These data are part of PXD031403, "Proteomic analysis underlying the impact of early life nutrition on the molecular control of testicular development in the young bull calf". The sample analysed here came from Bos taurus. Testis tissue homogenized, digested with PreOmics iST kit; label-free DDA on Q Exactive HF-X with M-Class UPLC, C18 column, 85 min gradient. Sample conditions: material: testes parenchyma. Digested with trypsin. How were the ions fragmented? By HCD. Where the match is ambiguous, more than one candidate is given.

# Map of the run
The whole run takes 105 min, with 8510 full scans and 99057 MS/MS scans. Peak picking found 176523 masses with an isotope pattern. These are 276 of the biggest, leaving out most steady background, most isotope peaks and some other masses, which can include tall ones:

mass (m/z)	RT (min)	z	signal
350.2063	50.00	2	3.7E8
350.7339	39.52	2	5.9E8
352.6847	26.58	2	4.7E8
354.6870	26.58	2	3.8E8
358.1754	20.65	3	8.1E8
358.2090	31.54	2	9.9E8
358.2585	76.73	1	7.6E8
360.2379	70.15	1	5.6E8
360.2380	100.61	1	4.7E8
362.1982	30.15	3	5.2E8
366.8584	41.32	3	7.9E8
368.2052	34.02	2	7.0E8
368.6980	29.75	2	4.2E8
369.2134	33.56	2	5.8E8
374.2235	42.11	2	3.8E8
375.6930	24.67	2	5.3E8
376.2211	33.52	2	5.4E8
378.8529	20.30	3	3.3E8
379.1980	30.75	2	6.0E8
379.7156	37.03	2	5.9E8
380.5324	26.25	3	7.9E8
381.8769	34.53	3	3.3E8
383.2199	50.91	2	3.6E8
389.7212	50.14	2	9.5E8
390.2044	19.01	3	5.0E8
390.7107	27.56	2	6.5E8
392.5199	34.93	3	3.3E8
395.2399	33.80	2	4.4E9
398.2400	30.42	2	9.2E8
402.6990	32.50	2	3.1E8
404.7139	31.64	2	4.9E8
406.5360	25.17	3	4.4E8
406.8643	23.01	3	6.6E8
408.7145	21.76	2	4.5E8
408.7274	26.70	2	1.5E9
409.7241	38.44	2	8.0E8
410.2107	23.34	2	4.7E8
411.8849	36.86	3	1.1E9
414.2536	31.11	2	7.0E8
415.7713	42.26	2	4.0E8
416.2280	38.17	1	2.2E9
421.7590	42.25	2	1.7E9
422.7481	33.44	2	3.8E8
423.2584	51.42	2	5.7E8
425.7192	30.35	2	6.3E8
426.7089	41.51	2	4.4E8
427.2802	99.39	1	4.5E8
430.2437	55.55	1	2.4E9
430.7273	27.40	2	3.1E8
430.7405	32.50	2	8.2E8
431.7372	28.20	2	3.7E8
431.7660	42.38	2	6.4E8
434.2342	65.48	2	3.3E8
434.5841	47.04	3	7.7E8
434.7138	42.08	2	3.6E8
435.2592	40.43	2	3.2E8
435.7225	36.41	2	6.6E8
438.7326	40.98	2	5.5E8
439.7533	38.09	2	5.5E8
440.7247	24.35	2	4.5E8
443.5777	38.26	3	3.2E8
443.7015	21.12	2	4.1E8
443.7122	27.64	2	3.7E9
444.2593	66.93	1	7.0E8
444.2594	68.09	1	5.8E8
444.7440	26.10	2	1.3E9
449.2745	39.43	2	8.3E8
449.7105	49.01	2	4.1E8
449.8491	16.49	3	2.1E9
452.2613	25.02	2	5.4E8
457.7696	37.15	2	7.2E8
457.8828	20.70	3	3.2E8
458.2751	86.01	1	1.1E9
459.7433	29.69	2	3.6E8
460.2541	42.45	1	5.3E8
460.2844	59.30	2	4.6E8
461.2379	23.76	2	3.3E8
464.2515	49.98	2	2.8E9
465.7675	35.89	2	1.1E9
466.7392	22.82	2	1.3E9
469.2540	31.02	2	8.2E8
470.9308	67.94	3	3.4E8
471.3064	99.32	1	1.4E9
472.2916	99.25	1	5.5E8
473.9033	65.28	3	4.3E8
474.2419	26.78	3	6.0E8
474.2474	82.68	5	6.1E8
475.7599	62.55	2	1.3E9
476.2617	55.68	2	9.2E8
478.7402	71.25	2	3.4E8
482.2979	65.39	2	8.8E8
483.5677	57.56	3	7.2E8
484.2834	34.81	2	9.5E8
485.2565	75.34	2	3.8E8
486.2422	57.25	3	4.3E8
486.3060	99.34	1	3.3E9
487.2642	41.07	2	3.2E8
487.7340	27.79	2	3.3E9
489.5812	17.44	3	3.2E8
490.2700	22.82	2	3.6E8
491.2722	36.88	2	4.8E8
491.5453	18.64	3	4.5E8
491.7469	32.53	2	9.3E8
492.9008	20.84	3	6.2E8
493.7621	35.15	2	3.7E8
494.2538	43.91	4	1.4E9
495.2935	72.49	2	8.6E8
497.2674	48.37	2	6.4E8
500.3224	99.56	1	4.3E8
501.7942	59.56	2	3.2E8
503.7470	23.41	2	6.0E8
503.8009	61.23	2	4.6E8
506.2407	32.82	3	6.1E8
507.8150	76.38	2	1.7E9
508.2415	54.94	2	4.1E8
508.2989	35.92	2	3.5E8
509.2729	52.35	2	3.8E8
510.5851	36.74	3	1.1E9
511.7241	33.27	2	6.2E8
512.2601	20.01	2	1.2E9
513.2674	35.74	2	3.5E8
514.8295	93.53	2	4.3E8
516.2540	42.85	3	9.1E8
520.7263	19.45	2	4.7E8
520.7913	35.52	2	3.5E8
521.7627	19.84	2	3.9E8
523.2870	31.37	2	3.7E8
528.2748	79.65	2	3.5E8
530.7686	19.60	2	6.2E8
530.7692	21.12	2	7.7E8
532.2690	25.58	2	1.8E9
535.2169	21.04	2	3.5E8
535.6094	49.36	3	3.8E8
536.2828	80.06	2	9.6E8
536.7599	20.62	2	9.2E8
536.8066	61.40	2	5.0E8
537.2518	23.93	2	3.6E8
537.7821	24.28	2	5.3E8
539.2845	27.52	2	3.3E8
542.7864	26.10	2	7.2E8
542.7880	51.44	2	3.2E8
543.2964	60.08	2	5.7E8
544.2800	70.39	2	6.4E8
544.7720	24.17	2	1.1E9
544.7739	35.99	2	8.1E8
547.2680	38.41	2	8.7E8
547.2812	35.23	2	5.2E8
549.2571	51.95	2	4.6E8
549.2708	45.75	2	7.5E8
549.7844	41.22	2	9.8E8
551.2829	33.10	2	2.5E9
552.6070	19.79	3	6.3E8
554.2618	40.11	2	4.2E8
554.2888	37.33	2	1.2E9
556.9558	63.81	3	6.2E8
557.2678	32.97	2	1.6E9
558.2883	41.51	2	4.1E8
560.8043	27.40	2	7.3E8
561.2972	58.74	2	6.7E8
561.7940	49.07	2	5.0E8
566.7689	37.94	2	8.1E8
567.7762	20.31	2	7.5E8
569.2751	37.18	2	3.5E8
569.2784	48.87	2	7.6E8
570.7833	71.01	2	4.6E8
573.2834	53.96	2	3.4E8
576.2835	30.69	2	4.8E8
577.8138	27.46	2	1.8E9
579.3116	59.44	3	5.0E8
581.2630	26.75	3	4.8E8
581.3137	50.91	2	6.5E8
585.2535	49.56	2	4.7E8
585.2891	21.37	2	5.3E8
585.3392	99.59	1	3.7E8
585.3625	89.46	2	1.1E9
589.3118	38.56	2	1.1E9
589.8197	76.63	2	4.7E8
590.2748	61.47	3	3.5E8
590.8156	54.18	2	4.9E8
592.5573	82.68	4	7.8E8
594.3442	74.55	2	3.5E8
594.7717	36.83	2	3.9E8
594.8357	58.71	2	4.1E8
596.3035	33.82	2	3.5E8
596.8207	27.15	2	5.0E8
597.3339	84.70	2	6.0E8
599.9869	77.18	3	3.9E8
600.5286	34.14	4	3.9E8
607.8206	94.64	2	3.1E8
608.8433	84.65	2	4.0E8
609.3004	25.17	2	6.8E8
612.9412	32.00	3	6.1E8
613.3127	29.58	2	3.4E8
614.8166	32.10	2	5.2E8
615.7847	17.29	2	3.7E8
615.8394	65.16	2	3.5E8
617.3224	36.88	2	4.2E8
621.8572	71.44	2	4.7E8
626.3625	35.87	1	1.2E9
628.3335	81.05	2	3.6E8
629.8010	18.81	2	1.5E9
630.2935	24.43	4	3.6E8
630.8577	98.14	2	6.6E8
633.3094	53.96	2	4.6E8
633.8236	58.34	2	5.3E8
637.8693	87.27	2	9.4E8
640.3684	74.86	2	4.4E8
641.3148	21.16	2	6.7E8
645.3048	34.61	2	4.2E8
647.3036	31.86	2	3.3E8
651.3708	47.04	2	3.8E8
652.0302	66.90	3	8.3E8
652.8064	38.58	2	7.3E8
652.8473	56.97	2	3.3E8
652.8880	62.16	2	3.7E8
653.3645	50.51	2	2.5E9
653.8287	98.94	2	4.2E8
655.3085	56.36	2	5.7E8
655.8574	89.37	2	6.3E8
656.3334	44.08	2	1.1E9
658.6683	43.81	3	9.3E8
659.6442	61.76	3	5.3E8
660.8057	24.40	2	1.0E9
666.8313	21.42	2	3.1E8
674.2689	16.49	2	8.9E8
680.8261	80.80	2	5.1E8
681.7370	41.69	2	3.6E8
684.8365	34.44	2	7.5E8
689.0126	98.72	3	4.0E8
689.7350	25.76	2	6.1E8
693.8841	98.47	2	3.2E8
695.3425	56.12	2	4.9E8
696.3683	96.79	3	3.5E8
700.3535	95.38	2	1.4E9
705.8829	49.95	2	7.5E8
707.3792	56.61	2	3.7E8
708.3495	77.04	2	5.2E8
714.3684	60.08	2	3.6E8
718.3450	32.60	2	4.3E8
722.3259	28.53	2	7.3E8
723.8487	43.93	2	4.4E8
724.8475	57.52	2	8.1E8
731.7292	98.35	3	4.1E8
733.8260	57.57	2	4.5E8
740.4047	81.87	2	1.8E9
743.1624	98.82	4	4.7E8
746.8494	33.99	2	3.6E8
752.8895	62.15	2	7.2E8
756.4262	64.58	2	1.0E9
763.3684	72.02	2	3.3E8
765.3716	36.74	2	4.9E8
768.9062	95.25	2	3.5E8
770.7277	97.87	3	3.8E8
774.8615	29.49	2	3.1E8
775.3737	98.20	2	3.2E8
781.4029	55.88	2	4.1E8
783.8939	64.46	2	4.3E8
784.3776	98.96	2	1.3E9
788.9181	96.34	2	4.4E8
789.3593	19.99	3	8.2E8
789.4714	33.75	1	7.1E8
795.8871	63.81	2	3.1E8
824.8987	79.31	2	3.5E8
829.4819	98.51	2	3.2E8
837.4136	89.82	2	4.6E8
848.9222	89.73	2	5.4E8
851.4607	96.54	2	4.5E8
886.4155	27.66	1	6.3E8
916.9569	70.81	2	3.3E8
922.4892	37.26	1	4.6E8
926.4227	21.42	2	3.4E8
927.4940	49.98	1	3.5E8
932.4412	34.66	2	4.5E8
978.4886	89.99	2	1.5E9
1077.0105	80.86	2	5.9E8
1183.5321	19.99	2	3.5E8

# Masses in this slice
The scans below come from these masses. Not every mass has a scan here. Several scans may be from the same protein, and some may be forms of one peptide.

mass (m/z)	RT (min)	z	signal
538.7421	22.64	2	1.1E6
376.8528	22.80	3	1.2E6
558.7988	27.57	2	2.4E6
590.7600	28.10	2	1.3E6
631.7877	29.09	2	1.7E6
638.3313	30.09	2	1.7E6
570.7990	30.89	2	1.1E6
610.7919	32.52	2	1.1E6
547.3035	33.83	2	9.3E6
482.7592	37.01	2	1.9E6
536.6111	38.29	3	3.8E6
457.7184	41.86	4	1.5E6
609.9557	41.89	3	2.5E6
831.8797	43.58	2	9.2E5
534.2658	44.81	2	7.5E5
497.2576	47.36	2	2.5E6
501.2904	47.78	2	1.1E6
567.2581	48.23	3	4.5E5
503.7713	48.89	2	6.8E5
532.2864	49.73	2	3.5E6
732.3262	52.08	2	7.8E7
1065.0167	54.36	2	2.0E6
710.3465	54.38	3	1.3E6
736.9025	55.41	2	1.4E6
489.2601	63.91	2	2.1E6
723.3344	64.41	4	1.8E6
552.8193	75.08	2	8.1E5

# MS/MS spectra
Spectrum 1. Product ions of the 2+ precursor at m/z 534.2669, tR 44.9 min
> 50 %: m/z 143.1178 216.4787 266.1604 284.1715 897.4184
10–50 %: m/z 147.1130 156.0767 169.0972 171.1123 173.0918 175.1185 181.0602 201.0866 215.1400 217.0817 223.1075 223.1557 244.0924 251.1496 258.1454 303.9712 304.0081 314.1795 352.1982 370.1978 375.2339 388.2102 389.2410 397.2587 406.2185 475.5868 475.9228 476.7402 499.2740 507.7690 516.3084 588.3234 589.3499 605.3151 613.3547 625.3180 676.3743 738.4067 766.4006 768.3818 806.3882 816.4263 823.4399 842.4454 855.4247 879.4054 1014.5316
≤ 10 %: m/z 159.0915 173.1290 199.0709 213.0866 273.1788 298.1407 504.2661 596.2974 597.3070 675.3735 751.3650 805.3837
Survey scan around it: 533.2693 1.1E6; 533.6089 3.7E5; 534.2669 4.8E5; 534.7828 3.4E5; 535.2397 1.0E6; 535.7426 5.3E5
Explained peaks:
  147.1130 y1 +K
  389.2410 y3 +LE
  504.2661 y4 +D
  605.3151 y5 +T
  768.3818 y6 +Y
  897.4184 y7 +E
  171.1123 b2 +GI
  258.1454 y2-H2O
  751.3650 y6-NH3
  879.4054 y7-H2O
  143.1178 a2
Peptide call: GIEYTDLEK - high

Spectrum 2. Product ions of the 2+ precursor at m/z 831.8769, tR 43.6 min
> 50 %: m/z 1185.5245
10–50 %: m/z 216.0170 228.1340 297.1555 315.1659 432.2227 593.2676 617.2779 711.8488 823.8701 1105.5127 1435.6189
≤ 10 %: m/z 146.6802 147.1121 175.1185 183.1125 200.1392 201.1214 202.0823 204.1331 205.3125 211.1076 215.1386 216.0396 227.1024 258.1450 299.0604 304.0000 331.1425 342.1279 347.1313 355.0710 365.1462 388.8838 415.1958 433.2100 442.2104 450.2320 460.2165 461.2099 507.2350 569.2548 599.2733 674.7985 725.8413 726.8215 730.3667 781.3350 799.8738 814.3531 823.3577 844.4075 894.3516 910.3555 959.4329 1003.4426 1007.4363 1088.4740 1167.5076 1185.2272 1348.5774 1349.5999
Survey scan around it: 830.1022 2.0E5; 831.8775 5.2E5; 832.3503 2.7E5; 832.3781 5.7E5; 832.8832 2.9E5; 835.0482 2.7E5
Explained peaks:
  147.1121 y1 +K
  617.2779 y5
  730.3667 y6 +L
  844.4075 y7 +N
  959.4329 y8 +D
  1088.4740 y9 +E
  1185.5245 y10 +P
  593.2676 y10(2+)
  1348.5774 y11 +Y
  674.7985 y11(2+)
  1435.6189 y12 +S
  228.1340 b2 +IN
  315.1659 b3 +S
  258.1450 y2-H2O
  599.2733 y5-H2O
  1167.5076 y10-H2O
  211.1076 b2-NH3
  297.1555 b3-H2O
  460.2165 b4-H2O
  200.1392 a2
  823.3577 precursor-NH3(2+)
  202.0823 int. NS
  227.1024 int. PE
  342.1279 int. PED
  365.1462 int. NSY
  569.2548 int. PEDNL
Peptide call: INSYPEDNLPDEEK - high

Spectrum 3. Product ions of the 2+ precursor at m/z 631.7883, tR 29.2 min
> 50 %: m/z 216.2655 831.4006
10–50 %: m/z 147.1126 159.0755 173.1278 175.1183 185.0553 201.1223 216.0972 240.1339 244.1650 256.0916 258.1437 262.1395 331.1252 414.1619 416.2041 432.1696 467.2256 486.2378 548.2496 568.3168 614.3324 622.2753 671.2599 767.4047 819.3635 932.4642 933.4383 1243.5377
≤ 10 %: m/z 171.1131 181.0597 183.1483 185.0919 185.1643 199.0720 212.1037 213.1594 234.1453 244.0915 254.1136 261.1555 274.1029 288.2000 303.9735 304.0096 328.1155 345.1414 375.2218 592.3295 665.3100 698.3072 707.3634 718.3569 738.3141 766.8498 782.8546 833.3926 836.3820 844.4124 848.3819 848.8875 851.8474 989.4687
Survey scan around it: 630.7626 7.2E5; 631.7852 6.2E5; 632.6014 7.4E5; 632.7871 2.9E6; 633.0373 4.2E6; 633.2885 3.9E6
Explained peaks:
  175.1183 y1 +R
  548.2496 y4 +PM[Oxidation]E
  718.3569 y6 +GL
  831.4006 y7 +P[Oxidation]
  416.2041 y7(2+)
  989.4687 y9 +GT
  274.1029 b3 +DSA
  331.1252 b4 +G
  432.1696 b5 +T
  767.4047 y7-CH4SO
  486.2378 y9-H2O(2+)
  185.0553 b2-H2O
  256.0916 b3-H2O
  414.1619 b5-H2O
  216.0972 int. SAG
Peptide call: DSAGTP[Oxidation]GLPM[Oxidation]ER - medium; alternatively DSAGTP[Oxidation]GLP[Oxidation]MER - very low

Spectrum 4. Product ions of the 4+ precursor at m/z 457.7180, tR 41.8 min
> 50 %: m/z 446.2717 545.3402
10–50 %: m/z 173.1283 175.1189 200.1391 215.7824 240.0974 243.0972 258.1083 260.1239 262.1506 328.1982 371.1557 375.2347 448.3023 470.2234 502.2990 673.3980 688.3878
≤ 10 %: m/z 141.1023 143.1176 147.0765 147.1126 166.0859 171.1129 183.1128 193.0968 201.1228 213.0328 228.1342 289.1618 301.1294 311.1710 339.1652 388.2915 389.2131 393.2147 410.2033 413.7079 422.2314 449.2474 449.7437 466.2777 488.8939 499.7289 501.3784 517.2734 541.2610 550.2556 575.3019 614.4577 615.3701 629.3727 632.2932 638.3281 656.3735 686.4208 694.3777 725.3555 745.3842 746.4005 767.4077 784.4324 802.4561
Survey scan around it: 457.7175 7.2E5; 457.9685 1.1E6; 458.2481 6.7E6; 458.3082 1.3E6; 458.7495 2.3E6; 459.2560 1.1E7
Explained peaks:
  147.1126 y1 +K
  466.2777 y3 +YR
  638.3281 y5 +GD
  725.3555 y6 +S
  413.7079 y7(2+) +T
  499.7289 y9(2+) +GD
  550.2556 y10(2+) +T
  488.8939 y13(3+) +HDI
  201.1228 b2 +SL
  449.2474 y3-NH3
  183.1128 b2-H2O
  173.1283 a2
Peptide call: SLYHDITGDTSGDYRK - fairly high

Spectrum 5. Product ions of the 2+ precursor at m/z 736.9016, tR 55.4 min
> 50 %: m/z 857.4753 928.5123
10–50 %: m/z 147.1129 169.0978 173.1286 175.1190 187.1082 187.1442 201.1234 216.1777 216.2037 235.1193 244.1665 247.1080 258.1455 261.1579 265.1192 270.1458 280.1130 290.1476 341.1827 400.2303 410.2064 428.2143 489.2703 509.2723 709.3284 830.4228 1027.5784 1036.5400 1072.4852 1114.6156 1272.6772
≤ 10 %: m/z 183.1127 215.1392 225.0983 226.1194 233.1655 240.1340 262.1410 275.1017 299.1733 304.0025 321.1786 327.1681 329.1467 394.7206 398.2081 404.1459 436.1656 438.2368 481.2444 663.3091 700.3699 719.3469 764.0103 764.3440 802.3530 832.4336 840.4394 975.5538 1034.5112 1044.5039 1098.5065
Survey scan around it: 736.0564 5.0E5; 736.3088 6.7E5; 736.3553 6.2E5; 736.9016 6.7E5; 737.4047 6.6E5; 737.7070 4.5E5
Explained peaks:
  147.1129 y1 +K
  261.1579 y2 +N
  489.2703 y4 +DL
  857.4753 y8
  928.5123 y9 +A
  1027.5784 y10 +V
  1114.6156 y11 +S
  1272.6772 y13 +SA
  201.1234 b2 +VT
  840.4394 y8-NH3
  183.1127 b2-H2O
  270.1458 b3-H2O
  341.1827 b4-H2O
  428.2143 b5-H2O
  173.1286 a2
  169.0978 int. AP
  187.1082 int. SV
  240.1340 int. ASV-H2O
  258.1455 int. ASV
  327.1681 int. APSA
Peptide call: VTSASVAPSALDLNK - high

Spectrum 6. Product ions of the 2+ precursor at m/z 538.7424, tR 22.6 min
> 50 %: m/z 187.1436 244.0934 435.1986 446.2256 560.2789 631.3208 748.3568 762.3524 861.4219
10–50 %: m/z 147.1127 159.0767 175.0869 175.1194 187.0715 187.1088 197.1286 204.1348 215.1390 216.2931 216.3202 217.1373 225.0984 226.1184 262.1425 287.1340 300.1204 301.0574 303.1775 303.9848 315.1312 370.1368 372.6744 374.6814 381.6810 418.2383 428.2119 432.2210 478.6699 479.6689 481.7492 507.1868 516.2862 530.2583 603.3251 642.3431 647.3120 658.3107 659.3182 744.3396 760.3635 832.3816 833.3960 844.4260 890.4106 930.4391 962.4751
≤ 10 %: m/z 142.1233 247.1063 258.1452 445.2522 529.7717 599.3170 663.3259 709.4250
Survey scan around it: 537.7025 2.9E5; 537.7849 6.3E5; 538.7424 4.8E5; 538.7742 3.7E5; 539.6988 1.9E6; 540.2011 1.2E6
Explained peaks:
  175.1194 y1 +R
  303.1775 y2 +Q
  432.2210 y3 +E
  560.2789 y5 +GA
  762.3524 y6 +W[Oxidation]
  381.6810 y6(2+)
  833.3960 y7 +A
  890.4106 y8 +G
  187.0715 b2 +DA
  244.0934 b3 +G
  315.1312 b4 +A
  744.3396 y6-H2O
  372.6744 y6-H2O(2+)
  159.0767 a2
  287.1340 a4
Peptide call: DAGAW[Oxidation]GAEQR - fairly high

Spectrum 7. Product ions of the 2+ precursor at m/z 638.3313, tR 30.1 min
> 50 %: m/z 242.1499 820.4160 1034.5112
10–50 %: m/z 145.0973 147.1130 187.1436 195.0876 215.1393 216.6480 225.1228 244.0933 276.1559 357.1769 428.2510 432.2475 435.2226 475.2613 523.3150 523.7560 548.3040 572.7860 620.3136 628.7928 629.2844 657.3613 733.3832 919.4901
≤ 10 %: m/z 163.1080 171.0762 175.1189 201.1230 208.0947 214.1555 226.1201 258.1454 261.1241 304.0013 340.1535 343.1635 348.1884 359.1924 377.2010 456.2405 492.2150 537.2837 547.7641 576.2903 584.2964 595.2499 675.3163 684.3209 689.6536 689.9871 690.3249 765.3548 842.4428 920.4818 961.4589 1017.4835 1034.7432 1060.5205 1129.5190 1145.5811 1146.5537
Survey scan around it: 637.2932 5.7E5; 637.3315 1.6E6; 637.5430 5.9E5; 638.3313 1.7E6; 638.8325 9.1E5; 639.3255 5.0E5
Explained peaks:
  147.1130 y1 +K
  348.1884 y3 +NS
  435.2226 y4 +S
  548.3040 y5 +L
  733.3832 y7 +GQ
  820.4160 y8 +S
  919.4901 y9 +V
  1034.5112 y10 +D
  242.1499 b2 +LQ
  357.1769 b3 +D
  456.2405 b4 +V
  1017.4835 y10-NH3
  572.7860 y11-H2O(2+)
  225.1228 b2-NH3
  340.1535 b3-NH3
  214.1555 a2
  428.2510 a4
  201.1230 int. LS
  244.0933 int. QD
  343.1635 int. QDV
Peptide call: LQDVSGQLSNSK - high

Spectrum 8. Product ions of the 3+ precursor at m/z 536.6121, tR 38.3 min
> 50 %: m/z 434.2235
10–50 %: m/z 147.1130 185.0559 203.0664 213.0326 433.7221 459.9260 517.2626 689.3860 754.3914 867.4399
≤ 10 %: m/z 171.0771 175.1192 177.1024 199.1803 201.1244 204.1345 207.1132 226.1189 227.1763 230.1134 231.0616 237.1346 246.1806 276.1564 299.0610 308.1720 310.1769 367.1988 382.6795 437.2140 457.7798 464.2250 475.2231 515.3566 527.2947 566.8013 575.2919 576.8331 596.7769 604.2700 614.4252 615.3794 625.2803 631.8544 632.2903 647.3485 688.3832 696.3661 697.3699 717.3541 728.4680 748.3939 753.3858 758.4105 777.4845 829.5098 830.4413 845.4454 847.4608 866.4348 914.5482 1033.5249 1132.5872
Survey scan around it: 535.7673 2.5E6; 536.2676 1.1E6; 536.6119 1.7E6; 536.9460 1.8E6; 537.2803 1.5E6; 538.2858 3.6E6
Explained peaks:
  147.1130 y1 +K
  246.1806 y2 +V
  515.3566 y5 +VAV
  614.4252 y6 +V
  777.4845 y7 +Y
  914.5482 y8 +H
  457.7798 y8(2+)
  576.8331 y10(2+) +TH
  689.3860 y12(2+) +PQ
  459.9260 y12(3+)
  231.0616 b2 +DD
  596.7769 b10(2+)
  632.2903 b11(2+) +A
  631.8544 y11-H2O(2+)
  203.0664 a2
  464.2250 int. PQTH
Peptide call: DDPQTHHYVVAVVK - high

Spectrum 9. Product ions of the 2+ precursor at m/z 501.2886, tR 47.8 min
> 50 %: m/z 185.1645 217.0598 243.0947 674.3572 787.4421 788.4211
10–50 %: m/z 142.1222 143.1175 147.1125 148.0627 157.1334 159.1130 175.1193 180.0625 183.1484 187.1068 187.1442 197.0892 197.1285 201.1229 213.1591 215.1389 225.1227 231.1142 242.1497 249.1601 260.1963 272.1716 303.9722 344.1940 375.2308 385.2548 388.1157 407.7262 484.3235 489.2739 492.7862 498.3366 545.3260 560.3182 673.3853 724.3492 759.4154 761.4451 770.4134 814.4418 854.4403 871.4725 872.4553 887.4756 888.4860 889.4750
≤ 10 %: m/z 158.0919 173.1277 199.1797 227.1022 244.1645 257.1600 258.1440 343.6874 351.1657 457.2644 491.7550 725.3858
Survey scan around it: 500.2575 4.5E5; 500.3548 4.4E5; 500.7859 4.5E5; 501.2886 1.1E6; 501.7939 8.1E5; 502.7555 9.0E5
Explained peaks:
  175.1193 y1 +R
  375.2308 y3 +SI
  489.2739 y4 +N
  560.3182 y5 +A
  674.3572 y6 +N
  787.4421 y7 +L
  888.4860 y8 +T
  215.1389 b2 +LT
  158.0919 y1-NH3
  770.4134 y7-NH3
  871.4725 y8-NH3
  197.1285 b2-H2O
  187.1442 a2
  492.7862 precursor-NH3(2+)
Peptide call: LTLNANSIR - high

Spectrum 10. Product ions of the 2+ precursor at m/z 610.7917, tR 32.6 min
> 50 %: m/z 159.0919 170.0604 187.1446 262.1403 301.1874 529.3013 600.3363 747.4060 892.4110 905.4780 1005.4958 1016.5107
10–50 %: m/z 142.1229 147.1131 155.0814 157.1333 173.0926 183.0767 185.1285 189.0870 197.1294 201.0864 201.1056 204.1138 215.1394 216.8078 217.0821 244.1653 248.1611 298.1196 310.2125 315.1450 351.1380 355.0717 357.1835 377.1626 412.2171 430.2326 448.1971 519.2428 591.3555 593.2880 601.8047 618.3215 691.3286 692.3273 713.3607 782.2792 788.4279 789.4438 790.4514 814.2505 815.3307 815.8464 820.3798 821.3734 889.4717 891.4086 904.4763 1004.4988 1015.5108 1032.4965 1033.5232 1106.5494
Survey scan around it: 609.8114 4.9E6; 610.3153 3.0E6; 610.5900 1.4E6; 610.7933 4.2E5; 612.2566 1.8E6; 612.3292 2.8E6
Explained peaks:
  618.3215 y6
  788.4279 y8 +GL
  889.4717 y9 +T
  1004.4988 y10 +D
  217.0821 b2 +SE
  189.0870 a2
Peptide call: SEDTGLDGVATR - fairly high

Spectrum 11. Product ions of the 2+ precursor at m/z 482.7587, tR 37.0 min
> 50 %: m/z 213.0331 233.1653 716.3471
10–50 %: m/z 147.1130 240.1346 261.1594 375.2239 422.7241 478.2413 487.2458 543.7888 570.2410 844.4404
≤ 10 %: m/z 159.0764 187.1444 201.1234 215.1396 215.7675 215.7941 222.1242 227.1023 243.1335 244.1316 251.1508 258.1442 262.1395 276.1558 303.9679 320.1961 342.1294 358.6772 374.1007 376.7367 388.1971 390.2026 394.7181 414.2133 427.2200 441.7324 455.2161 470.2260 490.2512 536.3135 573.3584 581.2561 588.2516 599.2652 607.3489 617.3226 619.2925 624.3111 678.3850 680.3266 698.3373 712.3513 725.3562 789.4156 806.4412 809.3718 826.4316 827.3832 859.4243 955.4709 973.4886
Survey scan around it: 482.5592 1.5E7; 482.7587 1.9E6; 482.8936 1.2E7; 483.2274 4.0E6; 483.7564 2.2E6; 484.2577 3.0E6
Explained peaks:
  147.1130 y1 +K
  276.1558 y2 +E
  536.3135 y4 +LF
  607.3489 y5 +A
  678.3850 y6 +A
  806.4412 y7 +Q
  159.0764 b2 +AS
  258.1442 y2-H2O
  789.4156 y7-NH3
  394.7181 y7-H2O(2+)
Peptide call: ASQAALFEK - fairly high

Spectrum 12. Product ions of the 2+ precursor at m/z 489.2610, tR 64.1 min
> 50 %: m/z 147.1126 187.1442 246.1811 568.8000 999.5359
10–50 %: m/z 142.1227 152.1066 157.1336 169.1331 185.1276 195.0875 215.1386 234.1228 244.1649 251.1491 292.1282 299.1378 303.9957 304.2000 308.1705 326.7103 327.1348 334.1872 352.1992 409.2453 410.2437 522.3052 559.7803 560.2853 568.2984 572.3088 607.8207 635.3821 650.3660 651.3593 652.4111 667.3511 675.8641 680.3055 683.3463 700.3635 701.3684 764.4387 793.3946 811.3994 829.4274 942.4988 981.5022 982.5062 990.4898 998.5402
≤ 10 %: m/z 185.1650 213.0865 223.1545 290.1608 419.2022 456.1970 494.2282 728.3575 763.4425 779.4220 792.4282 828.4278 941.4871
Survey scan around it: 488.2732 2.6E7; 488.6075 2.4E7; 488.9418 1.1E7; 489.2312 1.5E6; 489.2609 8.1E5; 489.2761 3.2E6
Explained peaks:
  147.1126 y1 +K
  494.2282 y4 +MSE
  680.3055 y5 +W
  793.3946 y6 +I
  185.1276 b2 +AI
  157.1336 a2
Peptide call: AIIWMSEK - fairly high
Looks chimeric with: LTLHGLQQYYVK (3+, m/z 488.27): b2 215.1386, y2 246.1811, y3 409.2453, b5 522.3052, y4 572.3088, b6 635.3821, y5 700.3635, b7 763.4425, y6 828.4278

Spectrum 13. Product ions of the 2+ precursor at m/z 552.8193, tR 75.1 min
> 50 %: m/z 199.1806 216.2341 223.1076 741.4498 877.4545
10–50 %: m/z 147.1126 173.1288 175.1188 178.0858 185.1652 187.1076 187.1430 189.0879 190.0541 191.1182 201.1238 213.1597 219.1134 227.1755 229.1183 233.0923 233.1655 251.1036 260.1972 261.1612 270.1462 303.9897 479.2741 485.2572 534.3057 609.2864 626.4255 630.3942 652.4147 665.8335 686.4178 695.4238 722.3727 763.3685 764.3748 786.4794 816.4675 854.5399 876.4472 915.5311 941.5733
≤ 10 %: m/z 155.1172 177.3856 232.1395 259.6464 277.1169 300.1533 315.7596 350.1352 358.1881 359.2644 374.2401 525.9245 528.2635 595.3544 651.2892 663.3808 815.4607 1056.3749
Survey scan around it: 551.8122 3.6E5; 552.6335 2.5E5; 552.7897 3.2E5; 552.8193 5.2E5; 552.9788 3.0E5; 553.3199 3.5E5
Explained peaks:
  147.1126 y1 +K
  260.1972 y2 +L
  359.2644 y3 +V
  626.4255 y6 +GPL
  741.4498 y7 +D
  854.5399 y8 +L
  941.5733 y9 +S
  251.1036 b2 +YS
  233.0923 b2-H2O
  223.1076 a2
Peptide call: YSLDGPLVLK - high

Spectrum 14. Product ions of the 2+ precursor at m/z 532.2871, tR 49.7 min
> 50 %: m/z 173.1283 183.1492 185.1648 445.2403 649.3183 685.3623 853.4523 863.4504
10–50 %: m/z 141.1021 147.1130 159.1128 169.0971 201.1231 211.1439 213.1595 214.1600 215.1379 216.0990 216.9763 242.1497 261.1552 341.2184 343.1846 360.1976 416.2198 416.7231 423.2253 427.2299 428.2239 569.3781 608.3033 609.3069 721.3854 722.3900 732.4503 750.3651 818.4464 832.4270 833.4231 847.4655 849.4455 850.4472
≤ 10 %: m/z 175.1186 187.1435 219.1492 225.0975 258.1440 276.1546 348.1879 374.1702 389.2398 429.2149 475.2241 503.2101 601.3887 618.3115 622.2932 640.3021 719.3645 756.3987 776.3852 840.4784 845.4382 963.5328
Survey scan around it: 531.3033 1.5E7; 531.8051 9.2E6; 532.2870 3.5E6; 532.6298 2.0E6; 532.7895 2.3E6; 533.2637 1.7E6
Explained peaks:
  147.1130 y1 +K
  276.1546 y2 +E
  423.2253 y3 +F
  649.3183 y5 +PE
  750.3651 y6 +T
  863.4504 y7 +I
  201.1231 b2 +TV
  258.1440 y2-H2O
  845.4382 y7-H2O
  173.1283 a2
  374.1702 int. PEF
  503.2101 int. PEFE
Peptide call: TVITPEFEK - fairly high
Looks chimeric with: VLQLYPSNK (2+, m/z 531.30): b2 213.1595, y2 261.1552, b3 341.2184, y3 348.1879, y4 445.2403, y5 608.3033, y6 721.3854, y7 849.4455

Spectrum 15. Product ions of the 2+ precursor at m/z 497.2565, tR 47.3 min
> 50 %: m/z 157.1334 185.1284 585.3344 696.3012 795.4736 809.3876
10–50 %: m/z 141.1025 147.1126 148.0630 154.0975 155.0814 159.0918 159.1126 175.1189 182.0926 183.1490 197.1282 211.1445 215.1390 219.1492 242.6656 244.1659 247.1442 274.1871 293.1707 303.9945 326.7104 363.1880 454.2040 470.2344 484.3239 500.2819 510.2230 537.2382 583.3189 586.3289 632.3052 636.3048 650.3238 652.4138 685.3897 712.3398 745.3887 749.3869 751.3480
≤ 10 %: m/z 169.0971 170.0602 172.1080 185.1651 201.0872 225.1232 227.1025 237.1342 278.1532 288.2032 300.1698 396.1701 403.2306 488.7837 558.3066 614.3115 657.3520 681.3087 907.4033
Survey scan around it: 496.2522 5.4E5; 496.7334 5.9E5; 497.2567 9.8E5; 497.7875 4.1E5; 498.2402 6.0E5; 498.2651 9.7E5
Relative to scan 12, the neutral mass is about 15.99 Da heavier. The peaks in common include that scan's b2 and y1. Shifted by that mass: that scan's y4 to 510.2230, y5 to 696.3012, y6 to 809.3876.
Explained peaks:
  147.1126 y1 +K
  363.1880 y3 +SE
  510.2230 y4 +M[Oxidation]
  696.3012 y5 +W
  809.3876 y6 +I
  185.1284 b2 +AI
  632.3052 y5-CH4SO
  745.3887 y6-CH4SO
  157.1334 a2
  159.0918 W immonium
Peptide call: AIIWM[Oxidation]SEK - high

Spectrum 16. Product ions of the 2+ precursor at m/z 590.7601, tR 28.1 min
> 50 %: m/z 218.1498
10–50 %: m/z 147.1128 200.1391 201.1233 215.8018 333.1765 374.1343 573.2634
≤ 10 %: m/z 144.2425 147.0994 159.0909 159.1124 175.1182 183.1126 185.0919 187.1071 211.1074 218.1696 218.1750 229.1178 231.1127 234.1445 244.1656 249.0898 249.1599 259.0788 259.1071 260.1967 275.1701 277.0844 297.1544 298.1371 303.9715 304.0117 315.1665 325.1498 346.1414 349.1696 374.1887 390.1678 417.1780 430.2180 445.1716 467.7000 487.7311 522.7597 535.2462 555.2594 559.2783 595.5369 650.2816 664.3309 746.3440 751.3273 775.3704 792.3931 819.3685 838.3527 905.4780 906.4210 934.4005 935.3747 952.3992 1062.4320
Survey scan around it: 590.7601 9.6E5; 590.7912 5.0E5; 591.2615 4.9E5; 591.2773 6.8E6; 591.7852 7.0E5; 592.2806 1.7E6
Explained peaks:
  147.1128 y1 +K
  234.1445 y2 +S
  349.1696 y3 +D
  535.2462 y4 +W
  650.2816 y5 +D
  751.3273 y6 +T
  838.3527 y7 +S
  952.3992 y8 +N
  229.1178 b2 +EV
  934.4005 y8-H2O
  935.3747 y8-NH3
  467.7000 y8-H2O(2+)
  211.1074 b2-H2O
  325.1498 b3-H2O
  201.1233 a2
  315.1665 a3
  159.0909 W immonium
Peptide call: EVNSTDWDSK - high

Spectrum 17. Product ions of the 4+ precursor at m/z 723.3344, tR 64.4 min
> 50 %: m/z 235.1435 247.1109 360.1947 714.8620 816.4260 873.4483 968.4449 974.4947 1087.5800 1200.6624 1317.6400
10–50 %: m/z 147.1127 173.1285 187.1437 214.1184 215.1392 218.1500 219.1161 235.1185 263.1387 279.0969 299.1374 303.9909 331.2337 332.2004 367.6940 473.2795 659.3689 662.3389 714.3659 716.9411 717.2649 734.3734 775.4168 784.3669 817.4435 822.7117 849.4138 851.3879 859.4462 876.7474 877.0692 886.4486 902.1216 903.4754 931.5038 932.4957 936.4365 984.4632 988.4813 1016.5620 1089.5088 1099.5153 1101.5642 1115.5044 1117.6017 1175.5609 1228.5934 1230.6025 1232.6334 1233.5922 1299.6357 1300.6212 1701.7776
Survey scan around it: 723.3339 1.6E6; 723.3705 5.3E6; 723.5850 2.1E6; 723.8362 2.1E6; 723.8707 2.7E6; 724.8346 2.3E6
Explained peaks:
  147.1127 y1 +K
  734.3734 y7
  367.6940 y7(2+)
  849.4138 y8 +D
  936.4365 y9 +S
  1099.5153 y10 +Y
  1701.7776 y16
  851.3879 y16(2+)
  968.4449 y18(2+) +PH
  1089.5088 y20(2+) +LE
  1175.5609 y22(2+) +AT
  263.1387 b2 +VY
  235.1435 a2
Peptide call: VYYDATLEPHPFGETAYSDGTDASRK - fairly high
Looks chimeric with: VNDTIQIDLETGK (2+, m/z 723.38): b2 214.1184, y6 662.3389, y7 775.4168, y8 903.4754, y9 1016.5620, y11 1232.6334, b12 1299.6357

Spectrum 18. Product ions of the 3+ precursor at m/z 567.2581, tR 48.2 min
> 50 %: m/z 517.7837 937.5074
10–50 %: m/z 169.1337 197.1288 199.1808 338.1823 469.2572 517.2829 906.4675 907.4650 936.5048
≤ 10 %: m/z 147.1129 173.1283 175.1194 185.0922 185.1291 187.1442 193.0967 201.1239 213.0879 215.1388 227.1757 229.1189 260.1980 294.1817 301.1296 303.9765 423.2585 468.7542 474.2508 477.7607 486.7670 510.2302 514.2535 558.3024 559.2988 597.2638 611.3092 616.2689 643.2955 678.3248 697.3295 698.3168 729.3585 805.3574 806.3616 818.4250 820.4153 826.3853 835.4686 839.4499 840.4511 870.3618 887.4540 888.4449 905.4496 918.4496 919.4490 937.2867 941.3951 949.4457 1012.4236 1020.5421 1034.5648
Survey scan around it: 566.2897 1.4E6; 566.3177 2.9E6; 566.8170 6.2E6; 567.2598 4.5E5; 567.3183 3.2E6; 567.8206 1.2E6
Relative to scan 4, the neutral mass is about 128.09 Da lighter. Recurring here: scan 4's b2. Shifted by that mass: scan 4's y3 to 338.1823 (y2 here), y5 to 510.2302 (y4 here), y6 to 597.2638 (y5 here).
Explained peaks:
  175.1194 y1 +R
  338.1823 y2 +Y
  510.2302 y4 +GD
  597.2638 y5 +S
  698.3168 y6 +T
  870.3618 y8 +GD
  201.1239 b2 +SL
  616.2689 b5 +YHD
  729.3585 b6 +I
  173.1283 a2
Peptide call: SLYHDITGDTSGDYR - fairly high
Looks chimeric with: VPPSTVEYLK (2+, m/z 566.82): y1 147.1129, b2 197.1288, y2 260.1980, b3 294.1817, y3 423.2585, y7 839.4499, y8 936.5048

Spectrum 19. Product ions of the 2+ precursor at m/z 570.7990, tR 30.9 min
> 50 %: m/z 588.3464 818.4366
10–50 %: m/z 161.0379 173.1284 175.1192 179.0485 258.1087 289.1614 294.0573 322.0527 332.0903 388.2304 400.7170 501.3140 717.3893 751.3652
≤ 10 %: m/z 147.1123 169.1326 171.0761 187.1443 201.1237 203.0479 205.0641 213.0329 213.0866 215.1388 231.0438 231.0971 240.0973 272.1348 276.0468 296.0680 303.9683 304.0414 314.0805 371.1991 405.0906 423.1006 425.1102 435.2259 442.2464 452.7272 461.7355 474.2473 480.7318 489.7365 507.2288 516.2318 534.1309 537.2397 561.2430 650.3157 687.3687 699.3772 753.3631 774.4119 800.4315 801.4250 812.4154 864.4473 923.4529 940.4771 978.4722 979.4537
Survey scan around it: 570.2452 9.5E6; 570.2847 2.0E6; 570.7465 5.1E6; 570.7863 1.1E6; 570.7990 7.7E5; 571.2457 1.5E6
Explained peaks:
  147.1123 y1 +K
  812.4154 y7
  940.4771 y8 +Q
  201.1237 b2 +SL
  923.4529 y8-NH3
  461.7355 y8-H2O(2+)
  173.1284 a2
Peptide call: SLQTNTYSVK - low

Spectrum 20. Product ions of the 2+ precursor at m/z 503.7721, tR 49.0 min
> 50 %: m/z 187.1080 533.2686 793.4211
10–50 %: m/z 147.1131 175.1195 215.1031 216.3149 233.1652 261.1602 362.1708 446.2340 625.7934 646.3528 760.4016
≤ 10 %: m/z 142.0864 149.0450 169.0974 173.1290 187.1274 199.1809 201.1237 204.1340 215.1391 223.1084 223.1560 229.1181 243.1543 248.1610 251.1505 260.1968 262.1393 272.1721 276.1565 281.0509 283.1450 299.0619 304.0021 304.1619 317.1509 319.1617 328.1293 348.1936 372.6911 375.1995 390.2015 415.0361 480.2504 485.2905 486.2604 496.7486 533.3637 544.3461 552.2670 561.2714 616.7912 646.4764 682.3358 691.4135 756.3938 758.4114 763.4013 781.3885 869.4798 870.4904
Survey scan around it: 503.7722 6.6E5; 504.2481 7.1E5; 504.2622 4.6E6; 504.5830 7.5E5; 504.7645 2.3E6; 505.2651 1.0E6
Explained peaks:
  147.1131 y1 +K
  276.1565 y2 +E
  480.2504 y4 +FG
  756.3938 y6 +LY
  869.4798 y7 +I
  251.1505 b2 +HI
  223.1560 a2
  870.4904 y7+i
Peptide call: HILYFGEK - fairly high

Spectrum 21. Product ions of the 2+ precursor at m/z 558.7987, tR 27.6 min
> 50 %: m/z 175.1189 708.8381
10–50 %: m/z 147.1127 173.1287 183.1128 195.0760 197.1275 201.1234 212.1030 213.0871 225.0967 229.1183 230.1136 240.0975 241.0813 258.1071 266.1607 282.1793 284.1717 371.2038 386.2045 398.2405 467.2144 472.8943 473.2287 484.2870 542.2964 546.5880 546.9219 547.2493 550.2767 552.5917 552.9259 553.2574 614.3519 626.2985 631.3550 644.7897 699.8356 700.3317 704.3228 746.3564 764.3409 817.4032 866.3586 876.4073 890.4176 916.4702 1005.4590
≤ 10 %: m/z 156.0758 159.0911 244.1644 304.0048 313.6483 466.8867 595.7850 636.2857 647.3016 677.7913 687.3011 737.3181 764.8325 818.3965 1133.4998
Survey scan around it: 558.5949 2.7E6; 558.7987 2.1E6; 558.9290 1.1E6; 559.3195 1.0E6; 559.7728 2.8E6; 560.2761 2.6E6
Explained peaks:
  147.1127 y1 +K
  704.3228 y6
  817.4032 y7 +L
  916.4702 y8 +V
  201.1234 b2 +VT
  183.1128 b2-H2O
  282.1793 b3-H2O
  173.1287 a2
Peptide call: VTVLEQNGEK - fairly high

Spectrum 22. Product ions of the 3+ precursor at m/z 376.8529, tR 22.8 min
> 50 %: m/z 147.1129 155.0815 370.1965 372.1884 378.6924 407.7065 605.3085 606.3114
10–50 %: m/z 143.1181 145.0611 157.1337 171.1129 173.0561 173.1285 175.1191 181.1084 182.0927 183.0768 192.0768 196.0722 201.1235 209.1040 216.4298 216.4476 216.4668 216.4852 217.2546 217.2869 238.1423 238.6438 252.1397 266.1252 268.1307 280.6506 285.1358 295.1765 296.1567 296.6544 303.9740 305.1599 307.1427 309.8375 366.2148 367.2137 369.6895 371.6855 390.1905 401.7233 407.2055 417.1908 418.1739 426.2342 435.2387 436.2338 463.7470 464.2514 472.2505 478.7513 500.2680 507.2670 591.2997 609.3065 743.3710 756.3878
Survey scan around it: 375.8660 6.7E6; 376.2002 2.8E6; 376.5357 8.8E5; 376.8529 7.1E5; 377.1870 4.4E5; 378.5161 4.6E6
Explained peaks:
  147.1129 y1 +K
  472.2505 y4 +STH
  609.3065 y5 +H
  305.1599 y5(2+)
  756.3878 y6 +F
  378.6924 y6(2+)
  435.2387 y7(2+) +L
  478.7513 y8(2+) +S
  507.2670 y9(2+) +G
  173.0561 b2 +DG
  367.2137 y3-H2O
  591.2997 y5-H2O
  296.1567 y5-H2O(2+)
  369.6895 y6-H2O(2+)
  426.2342 y7-H2O(2+)
  145.0611 a2
Peptide call: DGSLFHSTHK - high

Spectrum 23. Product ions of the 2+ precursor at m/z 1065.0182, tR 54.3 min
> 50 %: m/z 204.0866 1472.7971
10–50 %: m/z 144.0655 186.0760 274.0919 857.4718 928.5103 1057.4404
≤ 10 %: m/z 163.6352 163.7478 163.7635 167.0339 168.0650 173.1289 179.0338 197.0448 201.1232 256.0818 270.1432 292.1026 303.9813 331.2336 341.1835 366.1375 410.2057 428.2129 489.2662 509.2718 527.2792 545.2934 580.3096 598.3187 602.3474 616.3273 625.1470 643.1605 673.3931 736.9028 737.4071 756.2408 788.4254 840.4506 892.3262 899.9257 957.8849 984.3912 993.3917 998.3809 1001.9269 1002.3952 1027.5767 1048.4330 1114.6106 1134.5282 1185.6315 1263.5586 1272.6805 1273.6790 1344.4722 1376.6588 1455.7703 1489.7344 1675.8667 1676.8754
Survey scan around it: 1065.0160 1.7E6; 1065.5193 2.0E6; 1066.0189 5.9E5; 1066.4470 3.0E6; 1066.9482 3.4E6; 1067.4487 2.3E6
Explained peaks:
  489.2662 y4
  602.3474 y5 +L
  673.3931 y6 +A
  857.4718 y8 +PS
  928.5103 y9 +A
  1027.5767 y10 +V
  1114.6106 y11 +S
  1272.6805 y13 +SA
  201.1232 b2 +VT
  545.2934 b6
  616.3273 b7 +A
  840.4506 y8-NH3
  270.1432 b3-H2O
  341.1835 b4-H2O
  428.2129 b5-H2O
  527.2792 b6-H2O
  598.3187 b7-H2O
  173.1289 a2
  144.0655 HexNAc fragment
  168.0650 HexNAc-2H2O
  186.0760 HexNAc-H2O
  204.0866 HexNAc
  274.0919 NeuAc-H2O
  292.1026 NeuAc
  366.1375 HexHexNAc
  736.9028 Y0(2+)
  1472.7971 Y0
  1675.8667 Y1
  737.4071 Y0(2+)+i
  1273.6790 y13+i
  1676.8754 Y1+i
Peptide call: VTSASVAPSALDLNK with O-linked sugar of composition HexNAc1Hex1NeuAc1 (+656.228 Da) (unlocalised) - fairly high

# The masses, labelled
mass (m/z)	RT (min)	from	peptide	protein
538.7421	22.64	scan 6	DAGAW[Oxidation]GAEQR	LGALS1
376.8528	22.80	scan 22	DGSLFHSTHK	FKBP14
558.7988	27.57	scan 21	VTVLEQNGEK	CHMP7
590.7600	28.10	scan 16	EVNSTDWDSK	CHMP7
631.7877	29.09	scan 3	DSAGTP[Oxidation]GLPM[Oxidation]ER (site uncertain)	AGRN
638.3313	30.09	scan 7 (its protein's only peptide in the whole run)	LQDVSGQLSNSK	BRD3 (rests on one peptide)
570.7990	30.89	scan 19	SLQTNTYSVK (uncertain)	CD244, if the peptide is right
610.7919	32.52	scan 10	SEDTGLDGVATR	USP19
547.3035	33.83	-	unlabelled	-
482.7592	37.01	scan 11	ASQAALFEK	CCDC102A
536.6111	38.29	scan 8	DDPQTHHYVVAVVK	INHCA
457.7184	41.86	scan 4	SLYHDITGDTSGDYRK	ANXA11
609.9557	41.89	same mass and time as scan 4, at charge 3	SLYHDITGDTSGDYRK	ANXA11
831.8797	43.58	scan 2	INSYPEDNLPDEEK	MAP4K5
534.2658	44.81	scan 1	GIEYTDLEK	Multidrug resistance-associated protein 4 (A0AAA9TR50)
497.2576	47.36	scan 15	AIIWM[Oxidation]SEK	PFKL
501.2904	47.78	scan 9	LTLNANSIR	ASPA
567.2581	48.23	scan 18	SLYHDITGDTSGDYR	ANXA11
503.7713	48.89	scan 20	HILYFGEK	PARP9
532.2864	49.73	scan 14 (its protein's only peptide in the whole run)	TVITPEFEK	DNTTIP2 (rests on one peptide)
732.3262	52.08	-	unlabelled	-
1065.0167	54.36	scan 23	VTSASVAPSALDLNK + O-linked sugar of composition HexNAc1Hex1NeuAc1 (+656.228 Da) (site open)	AGRN
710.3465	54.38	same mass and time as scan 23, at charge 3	VTSASVAPSALDLNK with O-linked sugar of composition HexNAc1Hex1NeuAc1 (+656.228 Da); the site is not settled	AGRN
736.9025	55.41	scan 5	VTSASVAPSALDLNK	AGRN
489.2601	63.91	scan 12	AIIWMSEK	PFKL
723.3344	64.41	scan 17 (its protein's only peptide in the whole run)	VYYDATLEPHPFGETAYSDGTDASRK	UPF0669 protein C6orf120 homolog (A2VDZ5) (rests on one peptide)
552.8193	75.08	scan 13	YSLDGPLVLK	Multidrug resistance-associated protein 4 (A0AAA9TR50)

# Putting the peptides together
- Scans 1 and 13: 2 peptides of Multidrug resistance-associated protein 4 (LOC509854, A0AAA9TR50). These scans cover residues 1009-1017 and 1046-1055 of its 1315 residues.
- Scans 3, 5 and 23: 2 peptides of Agrin (AGRN, A0A3Q1LTY7). These scans cover residues 1006-1020 and 1116-1127 of its 2068 residues.
- Scans 4 and 18: 2 peptides of Annexin A11 (ANXA11, P27214). These scans cover residues 478-493 of its 503 residues.
- Scans 16 and 21: 2 peptides of Charged multivesicular body protein 7 (CHMP7, A6H704). These scans cover residues 43-52 and 210-219 of its 450 residues.